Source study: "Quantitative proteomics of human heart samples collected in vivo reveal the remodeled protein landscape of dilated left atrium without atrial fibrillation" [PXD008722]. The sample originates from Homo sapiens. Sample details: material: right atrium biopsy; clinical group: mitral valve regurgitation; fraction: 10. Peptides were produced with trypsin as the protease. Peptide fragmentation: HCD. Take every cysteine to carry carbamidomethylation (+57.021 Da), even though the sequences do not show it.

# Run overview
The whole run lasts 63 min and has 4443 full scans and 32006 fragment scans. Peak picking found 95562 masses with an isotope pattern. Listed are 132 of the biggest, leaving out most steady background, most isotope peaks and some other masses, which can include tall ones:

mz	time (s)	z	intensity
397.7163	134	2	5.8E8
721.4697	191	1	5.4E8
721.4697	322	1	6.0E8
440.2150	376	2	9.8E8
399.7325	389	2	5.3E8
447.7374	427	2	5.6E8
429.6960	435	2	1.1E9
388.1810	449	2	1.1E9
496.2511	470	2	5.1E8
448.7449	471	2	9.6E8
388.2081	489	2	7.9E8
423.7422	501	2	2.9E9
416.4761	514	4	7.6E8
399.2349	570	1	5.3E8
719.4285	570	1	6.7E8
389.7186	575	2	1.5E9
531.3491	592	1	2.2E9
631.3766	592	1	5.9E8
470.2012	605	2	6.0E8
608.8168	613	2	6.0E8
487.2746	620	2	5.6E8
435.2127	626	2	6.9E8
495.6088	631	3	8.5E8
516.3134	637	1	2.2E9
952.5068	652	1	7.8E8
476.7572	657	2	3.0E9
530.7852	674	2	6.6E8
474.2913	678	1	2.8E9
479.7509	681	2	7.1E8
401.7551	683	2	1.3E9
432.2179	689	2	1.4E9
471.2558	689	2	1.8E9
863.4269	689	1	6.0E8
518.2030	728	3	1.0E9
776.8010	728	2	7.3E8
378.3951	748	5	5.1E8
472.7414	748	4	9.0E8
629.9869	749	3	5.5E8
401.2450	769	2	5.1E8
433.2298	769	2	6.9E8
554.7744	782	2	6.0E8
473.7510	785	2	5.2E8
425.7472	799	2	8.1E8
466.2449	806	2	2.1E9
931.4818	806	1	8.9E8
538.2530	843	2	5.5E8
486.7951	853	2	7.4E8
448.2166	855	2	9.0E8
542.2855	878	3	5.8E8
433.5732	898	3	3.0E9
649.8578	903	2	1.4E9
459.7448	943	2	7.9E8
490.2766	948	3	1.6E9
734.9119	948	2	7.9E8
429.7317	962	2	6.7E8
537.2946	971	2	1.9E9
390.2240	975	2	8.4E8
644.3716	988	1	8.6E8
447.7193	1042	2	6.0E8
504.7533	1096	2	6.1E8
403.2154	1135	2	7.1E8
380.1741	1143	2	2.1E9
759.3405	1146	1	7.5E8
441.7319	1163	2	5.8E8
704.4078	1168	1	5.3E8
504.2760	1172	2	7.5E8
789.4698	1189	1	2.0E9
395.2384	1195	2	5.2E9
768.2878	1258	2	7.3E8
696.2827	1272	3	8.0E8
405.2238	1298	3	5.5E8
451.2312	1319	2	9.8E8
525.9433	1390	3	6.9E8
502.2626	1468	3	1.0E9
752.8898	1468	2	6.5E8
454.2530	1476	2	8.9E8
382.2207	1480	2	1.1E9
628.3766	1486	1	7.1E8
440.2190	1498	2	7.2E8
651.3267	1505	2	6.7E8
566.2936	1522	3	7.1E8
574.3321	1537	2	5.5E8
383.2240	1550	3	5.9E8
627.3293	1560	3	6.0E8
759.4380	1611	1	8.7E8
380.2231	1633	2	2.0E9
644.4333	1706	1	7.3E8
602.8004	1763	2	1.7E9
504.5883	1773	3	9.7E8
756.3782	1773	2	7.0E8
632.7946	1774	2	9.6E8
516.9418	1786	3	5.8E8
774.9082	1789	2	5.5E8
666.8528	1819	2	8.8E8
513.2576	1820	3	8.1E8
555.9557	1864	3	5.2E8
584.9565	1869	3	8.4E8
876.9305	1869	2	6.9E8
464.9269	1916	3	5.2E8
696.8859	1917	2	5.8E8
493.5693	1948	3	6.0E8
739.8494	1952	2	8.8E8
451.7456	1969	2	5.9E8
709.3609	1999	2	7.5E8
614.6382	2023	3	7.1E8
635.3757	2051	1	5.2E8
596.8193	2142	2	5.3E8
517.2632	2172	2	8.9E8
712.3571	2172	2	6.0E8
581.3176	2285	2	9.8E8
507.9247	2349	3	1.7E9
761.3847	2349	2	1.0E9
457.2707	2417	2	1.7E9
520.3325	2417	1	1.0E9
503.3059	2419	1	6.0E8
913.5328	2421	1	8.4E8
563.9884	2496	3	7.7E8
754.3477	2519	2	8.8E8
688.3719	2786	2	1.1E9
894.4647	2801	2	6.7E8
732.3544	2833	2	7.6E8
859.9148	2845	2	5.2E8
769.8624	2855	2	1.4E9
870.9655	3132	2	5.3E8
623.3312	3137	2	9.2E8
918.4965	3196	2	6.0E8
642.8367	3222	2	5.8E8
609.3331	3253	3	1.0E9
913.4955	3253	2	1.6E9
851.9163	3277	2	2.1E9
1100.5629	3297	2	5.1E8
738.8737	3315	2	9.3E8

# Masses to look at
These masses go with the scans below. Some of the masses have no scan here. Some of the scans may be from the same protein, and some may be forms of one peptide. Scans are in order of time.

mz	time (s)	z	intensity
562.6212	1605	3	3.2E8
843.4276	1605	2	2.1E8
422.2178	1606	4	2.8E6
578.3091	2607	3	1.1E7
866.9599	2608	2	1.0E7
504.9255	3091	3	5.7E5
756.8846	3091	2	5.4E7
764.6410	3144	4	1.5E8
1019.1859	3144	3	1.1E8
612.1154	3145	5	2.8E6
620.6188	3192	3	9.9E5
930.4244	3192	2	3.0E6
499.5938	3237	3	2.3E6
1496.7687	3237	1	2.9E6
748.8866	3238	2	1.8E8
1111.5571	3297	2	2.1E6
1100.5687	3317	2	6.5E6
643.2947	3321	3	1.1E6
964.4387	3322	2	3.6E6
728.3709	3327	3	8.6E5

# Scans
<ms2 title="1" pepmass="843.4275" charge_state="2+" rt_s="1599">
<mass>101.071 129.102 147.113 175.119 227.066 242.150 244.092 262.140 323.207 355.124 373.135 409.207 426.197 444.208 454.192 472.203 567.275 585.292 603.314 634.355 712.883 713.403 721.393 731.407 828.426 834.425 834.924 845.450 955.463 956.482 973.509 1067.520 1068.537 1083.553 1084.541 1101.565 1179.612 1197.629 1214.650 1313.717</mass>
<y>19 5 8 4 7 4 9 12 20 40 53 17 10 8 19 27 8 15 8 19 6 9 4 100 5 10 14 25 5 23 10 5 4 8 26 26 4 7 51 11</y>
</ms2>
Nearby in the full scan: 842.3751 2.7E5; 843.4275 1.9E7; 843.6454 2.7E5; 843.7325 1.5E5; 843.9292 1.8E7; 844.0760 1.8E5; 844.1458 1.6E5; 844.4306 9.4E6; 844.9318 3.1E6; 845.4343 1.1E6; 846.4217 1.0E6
Annotated peaks:
Imm-Q 101.071
y1-H2O 129.102
y1 147.113
b2-H2O 227.066
int LQ 242.150
int DQ 244.092
y2 262.140
int PPK 323.207
b3-H2O 355.124
b3 373.135
y3 409.207
a4 444.208
b4-H2O 454.192
b4 472.203
b5-H2O 567.275
b5 585.292
y5 634.355
y12-NH3++ 712.883
y6-H2O 713.403
y12++ 721.393
y6 731.407
y7-NH3 828.426
precursor-H2O++ 834.425
precursor-H2O++ M+1 834.924
y7 845.450
y8-NH3 956.482
y8 973.509
y9-H2O 1083.553
y9-NH3 1084.541
y9 1101.565
y10-NH3 1197.629
y10 1214.650
y11 1313.717
Ranking: {"EDQVLQQNPPKFDK": "high"}
Source protein: Myosin-6 (MYH6, P13533)

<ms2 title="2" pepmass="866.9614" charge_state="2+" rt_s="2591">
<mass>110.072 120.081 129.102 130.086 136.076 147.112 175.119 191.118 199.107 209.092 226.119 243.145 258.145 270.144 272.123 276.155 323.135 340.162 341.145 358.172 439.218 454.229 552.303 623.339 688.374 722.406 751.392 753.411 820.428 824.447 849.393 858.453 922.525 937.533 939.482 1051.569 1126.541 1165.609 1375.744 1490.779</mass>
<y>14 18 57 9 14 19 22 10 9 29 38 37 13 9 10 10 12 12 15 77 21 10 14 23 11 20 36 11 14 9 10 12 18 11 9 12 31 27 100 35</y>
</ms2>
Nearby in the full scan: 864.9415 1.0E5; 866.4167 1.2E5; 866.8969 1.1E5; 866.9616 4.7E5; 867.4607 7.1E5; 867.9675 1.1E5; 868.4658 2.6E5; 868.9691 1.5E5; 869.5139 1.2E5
Annotated peaks:
y1-H2O 129.102
y1-NH3 130.086
Imm-Y 136.076
y1 147.112
b2-NH3 226.119
b2 243.145
y2-H2O 258.145
y2 276.155
b3-H2O 340.162
b3-NH3 341.145
b3 358.172
y3 439.218
int PLNE 454.229
y4 552.303
y5 623.339
y12++ 688.374
y6 722.406
precursor-NH3++ 858.453
y8 922.525
y9 1051.569
y10 1165.609
y12 1375.744
y13 1490.779
Ranking: {"NKDPLNETVVALYQ[Deamidated]K": "high"}
Source protein: Myosin-6 (MYH6, P13533)

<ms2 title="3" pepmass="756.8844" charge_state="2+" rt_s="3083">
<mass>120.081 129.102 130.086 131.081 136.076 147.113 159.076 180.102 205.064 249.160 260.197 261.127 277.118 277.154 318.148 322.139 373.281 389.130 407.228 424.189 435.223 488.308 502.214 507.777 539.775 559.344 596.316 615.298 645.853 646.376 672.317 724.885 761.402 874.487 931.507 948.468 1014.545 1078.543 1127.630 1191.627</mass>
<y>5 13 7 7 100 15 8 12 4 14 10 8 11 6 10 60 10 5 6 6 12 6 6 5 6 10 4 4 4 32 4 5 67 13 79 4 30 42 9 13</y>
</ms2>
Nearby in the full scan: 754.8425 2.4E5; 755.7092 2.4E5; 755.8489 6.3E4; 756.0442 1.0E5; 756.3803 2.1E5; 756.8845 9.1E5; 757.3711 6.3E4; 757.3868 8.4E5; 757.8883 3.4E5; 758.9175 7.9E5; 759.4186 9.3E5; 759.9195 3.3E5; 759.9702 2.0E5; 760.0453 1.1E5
Annotated peaks:
y1-H2O 129.102
y1-NH3 130.086
a2 131.081
Imm-Y 136.076
y1 147.113
b2 159.076
int M[Oxidation]G 205.064
int YL-CO 249.160
y2 260.197
int LM[Oxidation] 261.127
int YL 277.154
int LM[Oxidation]G 318.148
b3 322.139
y3 373.281
int N[Deamidated]SAD 389.130
a4 407.228
int YLM[Oxidation] 424.189
b4 435.223
y4 488.308
y10-CH4SO++ 507.777
y10++ 539.775
y5 559.344
y11++ 596.316
y6 646.376
precursor-CH4SO++ 724.885
y7 761.402
y8 874.487
y9 931.507
y10-CH4SO 1014.545
y10 1078.543
y11-CH4SO 1127.630
y11 1191.627
Ranking: {"SAYLM[Oxidation]GLN[Deamidated]SADLLK": "high"}
Source protein: Myosin-6 (MYH6, P13533) (or a close relative)

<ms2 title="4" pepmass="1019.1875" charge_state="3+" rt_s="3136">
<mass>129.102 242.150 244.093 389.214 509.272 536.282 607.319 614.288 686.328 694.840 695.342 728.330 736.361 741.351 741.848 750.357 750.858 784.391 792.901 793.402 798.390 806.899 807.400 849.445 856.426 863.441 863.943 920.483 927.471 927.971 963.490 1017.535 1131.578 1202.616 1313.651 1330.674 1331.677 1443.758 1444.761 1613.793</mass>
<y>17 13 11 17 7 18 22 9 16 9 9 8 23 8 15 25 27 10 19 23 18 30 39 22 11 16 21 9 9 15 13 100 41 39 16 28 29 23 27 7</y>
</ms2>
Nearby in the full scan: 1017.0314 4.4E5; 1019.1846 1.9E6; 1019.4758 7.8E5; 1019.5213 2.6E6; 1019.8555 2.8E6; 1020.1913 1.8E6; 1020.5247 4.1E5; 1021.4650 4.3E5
Annotated peaks:
y1-H2O 129.102
int QI 242.150
int DQ 244.093
y4 389.214
y10++ 509.272
y5 536.282
y6 607.319
b6 614.288
b13++ 686.328
b7 728.330
y7 736.361
b14-H2O++ 741.351
b14-NH3++ 741.848
b14++ 750.357
b14++ M+1 750.858
b15-NH3++ 798.390
b15++ 806.899
b15++ M+1 807.400
y8 849.445
b8 856.426
b16++ 863.441
b16++ M+1 863.943
y9 920.483
b17++ 927.471
b17++ M+1 927.971
y10 1017.535
y11 1131.578
y12 1202.616
y13-NH3 1313.651
y13 1330.674
y13 M+1 1331.677
y14 1443.758
y14 M+1 1444.761
Ranking: {"KDNANANKGTLEDQIIQANPALEAFGNAK": "high"}
Source protein: Myosin-6 (MYH6, P13533)

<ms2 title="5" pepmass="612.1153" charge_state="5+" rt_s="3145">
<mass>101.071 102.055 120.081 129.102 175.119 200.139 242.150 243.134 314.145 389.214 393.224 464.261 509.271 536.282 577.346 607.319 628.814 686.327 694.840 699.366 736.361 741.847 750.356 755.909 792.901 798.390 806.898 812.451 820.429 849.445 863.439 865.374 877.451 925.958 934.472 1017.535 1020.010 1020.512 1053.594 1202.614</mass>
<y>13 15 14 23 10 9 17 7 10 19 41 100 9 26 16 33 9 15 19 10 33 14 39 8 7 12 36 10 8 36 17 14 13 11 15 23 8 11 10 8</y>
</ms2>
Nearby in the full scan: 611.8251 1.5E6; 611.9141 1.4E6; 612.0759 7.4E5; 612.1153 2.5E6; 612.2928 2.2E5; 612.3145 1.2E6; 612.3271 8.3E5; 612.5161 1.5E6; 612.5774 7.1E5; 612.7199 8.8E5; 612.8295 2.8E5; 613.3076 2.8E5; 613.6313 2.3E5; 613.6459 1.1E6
Annotated peaks:
Imm-Q 101.071
Imm-E 102.055
Imm-F 120.081
y1-H2O 129.102
y2-H2O 200.139
int QI 242.150
int LE 243.134
int QAN 314.145
y4 389.214
y10++ 509.271
y5 536.282
y6 607.319
b12++ 628.814
b13++ 686.327
y7 736.361
b14-NH3++ 741.847
b14++ 750.356
b15-NH3++ 798.390
b15++ 806.898
y8 849.445
b16++ 863.439
y10 1017.535
b19++ 1020.010
b19++ M+1 1020.512
y12 1202.614
Ranking: {"KDNANANKGTLEDQIIQANPALEAFGNAK as its M+1 isotope": "fairly high"}
Source protein: Myosin-6 (MYH6, P13533)

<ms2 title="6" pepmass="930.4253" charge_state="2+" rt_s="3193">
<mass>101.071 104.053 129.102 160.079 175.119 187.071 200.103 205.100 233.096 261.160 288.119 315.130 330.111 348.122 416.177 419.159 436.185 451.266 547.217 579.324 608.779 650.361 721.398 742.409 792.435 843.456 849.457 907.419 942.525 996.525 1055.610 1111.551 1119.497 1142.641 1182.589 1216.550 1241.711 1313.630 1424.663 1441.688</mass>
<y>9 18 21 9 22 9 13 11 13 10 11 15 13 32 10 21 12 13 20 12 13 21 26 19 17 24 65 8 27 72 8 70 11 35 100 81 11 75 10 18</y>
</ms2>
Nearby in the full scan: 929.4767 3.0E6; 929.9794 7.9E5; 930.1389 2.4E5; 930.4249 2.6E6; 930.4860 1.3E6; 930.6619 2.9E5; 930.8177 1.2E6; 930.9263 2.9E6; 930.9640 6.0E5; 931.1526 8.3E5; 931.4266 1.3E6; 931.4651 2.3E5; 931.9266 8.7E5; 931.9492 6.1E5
Annotated peaks:
Imm-Q 101.071
Imm-M 104.053
y1 175.119
int DA 187.071
int AQ 200.103
a2 205.100
b2 233.096
int TDA 288.119
int DAQ 315.130
b3-H2O 330.111
b3 348.122
int TDAQ 416.177
b4 419.159
y3 451.266
b5 547.217
y4 579.324
y5 650.361
y6 721.398
y7 792.435
y8 849.457
y9 996.525
y10 1111.551
y11 1182.589
y12 1313.630
y13-NH3 1424.663
y13 1441.688
Ranking: {"MTDAQMADFGAAAQYLR": "high"}
Source protein: Myosin-6 (MYH6, P13533)

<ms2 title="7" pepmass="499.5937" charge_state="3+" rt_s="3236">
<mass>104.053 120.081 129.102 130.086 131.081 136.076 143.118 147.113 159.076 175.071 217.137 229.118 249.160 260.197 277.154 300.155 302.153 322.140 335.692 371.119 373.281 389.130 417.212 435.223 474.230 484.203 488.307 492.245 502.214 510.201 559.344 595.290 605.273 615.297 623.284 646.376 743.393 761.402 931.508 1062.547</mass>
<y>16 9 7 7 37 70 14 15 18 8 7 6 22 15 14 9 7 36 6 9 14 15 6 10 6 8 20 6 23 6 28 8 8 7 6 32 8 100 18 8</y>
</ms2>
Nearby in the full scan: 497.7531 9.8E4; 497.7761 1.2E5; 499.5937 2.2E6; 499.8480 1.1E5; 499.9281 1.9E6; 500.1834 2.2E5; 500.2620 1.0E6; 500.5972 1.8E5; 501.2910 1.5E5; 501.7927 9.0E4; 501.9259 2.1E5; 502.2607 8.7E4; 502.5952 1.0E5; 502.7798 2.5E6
Against scan 3, this peptide measures about 15.99 Da lighter. The peaks in common include that scan's y1, y2, y3, y4, y5, y6, y7 and y9. Moved by the same mass: that scan's y10 to 1062.547.
Annotated peaks:
Imm-M 104.053
y1-H2O 129.102
y1-NH3 130.086
a2 131.081
Imm-Y 136.076
y1 147.113
b2 159.076
int LN[Deamidated] 229.118
int YL-CO 249.160
y2 260.197
int YL 277.154
int ADL 300.155
int LMG 302.153
b3 322.140
y3 373.281
int N[Deamidated]SAD 389.130
b4-H2O 417.212
b4 435.223
y4 488.307
y5 559.344
a6 595.290
b6-H2O 605.273
b6 623.284
y6 646.376
y7-H2O 743.393
y7 761.402
y9 931.508
y10 1062.547
Ranking: {"SAYLMGLN[Deamidated]SADLLK": "high"}
Source protein: Myosin-6 (MYH6, P13533) (or a close relative)

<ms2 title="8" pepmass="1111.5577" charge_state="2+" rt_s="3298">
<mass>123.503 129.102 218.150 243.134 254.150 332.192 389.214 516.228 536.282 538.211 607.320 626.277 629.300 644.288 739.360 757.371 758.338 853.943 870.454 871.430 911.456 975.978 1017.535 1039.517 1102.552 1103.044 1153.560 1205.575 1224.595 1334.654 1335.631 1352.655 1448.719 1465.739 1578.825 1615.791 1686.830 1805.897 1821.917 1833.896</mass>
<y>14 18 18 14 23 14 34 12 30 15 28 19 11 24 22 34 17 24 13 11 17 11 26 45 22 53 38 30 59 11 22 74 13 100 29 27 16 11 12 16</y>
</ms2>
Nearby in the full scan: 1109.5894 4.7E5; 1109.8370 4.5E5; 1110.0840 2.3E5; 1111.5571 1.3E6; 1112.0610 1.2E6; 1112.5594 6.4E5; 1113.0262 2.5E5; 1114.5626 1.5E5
Annotated peaks: nothing assigned
Ranking: no peptide assigned

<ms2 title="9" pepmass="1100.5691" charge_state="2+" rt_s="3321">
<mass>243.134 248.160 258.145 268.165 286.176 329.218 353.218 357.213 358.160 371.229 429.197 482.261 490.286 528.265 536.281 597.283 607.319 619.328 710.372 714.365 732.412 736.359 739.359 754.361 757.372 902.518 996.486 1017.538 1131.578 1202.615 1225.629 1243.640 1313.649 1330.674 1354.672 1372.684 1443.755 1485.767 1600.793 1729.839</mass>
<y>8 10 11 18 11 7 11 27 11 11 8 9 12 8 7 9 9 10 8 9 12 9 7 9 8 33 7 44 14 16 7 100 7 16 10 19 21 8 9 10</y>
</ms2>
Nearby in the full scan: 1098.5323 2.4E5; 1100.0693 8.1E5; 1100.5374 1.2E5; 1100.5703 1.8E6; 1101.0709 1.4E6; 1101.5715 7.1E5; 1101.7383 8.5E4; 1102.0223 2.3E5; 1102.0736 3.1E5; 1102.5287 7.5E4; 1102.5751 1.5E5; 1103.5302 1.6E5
Against scan 4, the neutral mass is about 855.42 Da lighter. Shared peaks include that scan's y5, y6, y7, y10, y11, y12, y13 and y14.
Annotated peaks:
int LED 358.160
int PALEA 482.261
y5 536.281
y6 607.319
y7 736.359
b7-H2O 739.359
b7 757.372
y10 1017.538
y11 1131.578
y12 1202.615
y13-NH3 1313.649
y13 1330.674
y14 1443.755
Ranking: {"GTLEDQIIQANPALEAFGNAK": "fairly high"}
Source protein: Myosin-6 (MYH6, P13533) (or a close relative)

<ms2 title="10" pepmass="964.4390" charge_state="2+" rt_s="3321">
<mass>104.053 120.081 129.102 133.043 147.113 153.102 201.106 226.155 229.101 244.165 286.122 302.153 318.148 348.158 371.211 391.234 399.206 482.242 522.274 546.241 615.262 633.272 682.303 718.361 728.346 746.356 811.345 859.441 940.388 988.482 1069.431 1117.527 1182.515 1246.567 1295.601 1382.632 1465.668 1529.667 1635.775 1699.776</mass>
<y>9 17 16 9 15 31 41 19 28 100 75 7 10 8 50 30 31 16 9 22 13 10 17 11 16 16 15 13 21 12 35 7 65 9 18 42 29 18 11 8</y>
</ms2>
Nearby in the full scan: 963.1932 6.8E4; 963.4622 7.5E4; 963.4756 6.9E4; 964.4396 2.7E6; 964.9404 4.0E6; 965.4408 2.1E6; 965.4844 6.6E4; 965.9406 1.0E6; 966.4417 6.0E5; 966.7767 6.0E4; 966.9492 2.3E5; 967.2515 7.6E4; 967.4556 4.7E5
Annotated peaks:
Imm-M 104.053
Imm-F 120.081
y1-H2O 129.102
Imm-C(cam) 133.043
y1 147.113
a2 201.106
y2-H2O 226.155
b2 229.101
y2 244.165
b3 286.122
int MGI 302.153
int GIM[Oxidation] 318.148
int IM[Oxidation]S 348.158
a4 371.211
y3 391.234
b4 399.206
b5-CH4SO 482.242
y4 522.274
b5 546.241
b6-H2O 615.262
b6 633.272
y5 682.303
a7 718.361
b7-H2O 728.346
b7 746.356
y6 811.345
b8 859.441
y7 940.388
b9 988.482
y8 1069.431
b10 1117.527
y9 1182.515
b11 1246.567
y10 1295.601
y11 1382.632
y12-CH4SO 1465.668
y12 1529.667
y14-CH4SO 1635.775
y14 1699.776
Ranking: {"PMGIM[Oxidation]SILEEECMFPK": "high"}
Source protein: Myosin-6 (MYH6, P13533) (or a close relative)

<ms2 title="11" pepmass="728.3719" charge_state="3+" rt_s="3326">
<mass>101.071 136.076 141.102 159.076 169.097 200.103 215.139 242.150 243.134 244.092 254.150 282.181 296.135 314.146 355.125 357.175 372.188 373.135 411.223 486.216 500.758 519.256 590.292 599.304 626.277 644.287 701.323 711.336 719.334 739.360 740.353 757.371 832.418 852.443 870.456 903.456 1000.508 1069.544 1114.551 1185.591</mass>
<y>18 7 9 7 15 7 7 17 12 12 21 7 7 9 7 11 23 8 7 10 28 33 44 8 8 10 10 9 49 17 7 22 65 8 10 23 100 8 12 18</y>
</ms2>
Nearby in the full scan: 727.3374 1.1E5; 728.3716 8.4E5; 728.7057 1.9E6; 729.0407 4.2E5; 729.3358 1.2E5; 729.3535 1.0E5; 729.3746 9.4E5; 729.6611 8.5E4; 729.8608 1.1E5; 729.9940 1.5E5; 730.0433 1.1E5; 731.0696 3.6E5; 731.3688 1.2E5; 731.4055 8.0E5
Relative to scan 9, this peptide measures about 17.03 Da lighter. The peaks in common include that scan's b7. Moved by the same mass: scan 9's y5 to 519.256, y6 to 590.292, y7 to 719.334, y10 to 1000.508, y11 to 1114.551.
Annotated peaks:
Imm-Q 101.071
int PA-CO 141.102
b2 159.076
int PA 169.097
int QA 200.103
int TL 215.139
int QI 242.150
int LE 243.134
int DQ 244.092
b3-H2O 254.150
int PAL 282.181
int QAN 314.146
int EDQ-H2O 355.125
int DQI 357.175
y4 372.188
int EDQ 373.135
int PALE 411.223
int LEDQ 486.216
y10++ 500.758
y5 519.256
y6 590.292
b6-H2O 626.277
b6 644.287
y7-H2O 701.323
y7 719.334
b7-H2O 739.360
b7 757.371
y8 832.418
b8-H2O 852.443
b8 870.456
y9 903.456
y10 1000.508
b10 1069.544
y11 1114.551
y12 1185.591
Ranking: {"GTLEDQIIQANPALEAFGN[Ammonia-loss]AK": "medium"}
Source protein: Myosin-6 (MYH6, P13533) (or a close relative), if the peptide is right

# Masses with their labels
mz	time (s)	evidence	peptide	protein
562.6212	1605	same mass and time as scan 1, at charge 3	EDQVLQQNPPKFDK	MYH6
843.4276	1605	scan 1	EDQVLQQNPPKFDK	MYH6
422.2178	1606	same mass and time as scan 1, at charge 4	EDQVLQQNPPKFDK	MYH6
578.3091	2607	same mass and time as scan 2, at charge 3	NKDPLNETVVALYQ[Deamidated]K	MYH6
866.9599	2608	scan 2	NKDPLNETVVALYQ[Deamidated]K	MYH6
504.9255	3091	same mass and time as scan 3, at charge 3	SAYLM[Oxidation]GLN[Deamidated]SADLLK	MYH6 (or a close relative)
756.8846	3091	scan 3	SAYLM[Oxidation]GLN[Deamidated]SADLLK	MYH6 (or a close relative)
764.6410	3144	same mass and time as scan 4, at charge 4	KDNANANKGTLEDQIIQANPALEAFGNAK	MYH6
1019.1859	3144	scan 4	KDNANANKGTLEDQIIQANPALEAFGNAK	MYH6
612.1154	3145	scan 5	KDNANANKGTLEDQIIQANPALEAFGNAK as its M+1 isotope	MYH6
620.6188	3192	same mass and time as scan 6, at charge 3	MTDAQMADFGAAAQYLR	MYH6
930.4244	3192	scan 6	MTDAQMADFGAAAQYLR	MYH6
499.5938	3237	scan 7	SAYLMGLN[Deamidated]SADLLK	MYH6 (or a close relative)
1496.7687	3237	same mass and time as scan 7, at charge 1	SAYLMGLN[Deamidated]SADLLK	MYH6 (or a close relative)
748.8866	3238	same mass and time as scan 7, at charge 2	SAYLMGLN[Deamidated]SADLLK	MYH6 (or a close relative)
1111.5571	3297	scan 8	no label	-
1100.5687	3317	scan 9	GTLEDQIIQANPALEAFGNAK	MYH6 (or a close relative)
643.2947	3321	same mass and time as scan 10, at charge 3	PMGIM[Oxidation]SILEEECMFPK	MYH6 (or a close relative)
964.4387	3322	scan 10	PMGIM[Oxidation]SILEEECMFPK	MYH6 (or a close relative)
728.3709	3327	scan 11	GTLEDQIIQANPALEAFGN[Ammonia-loss]AK (uncertain)	MYH6 (or a close relative), if the peptide is right

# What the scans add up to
- Scans 1, 2, 3, 4, 5, 6, 7, 9 and 10: 7 peptides of Myosin-6 (MYH6, P13533). These scans cover residues 1-17, 73-86, 207-235, 385-398, 528-543 and 598-612 of its 1939 residues. 3 of the peptides could also come from a close relative. Scan 11 may belong here too.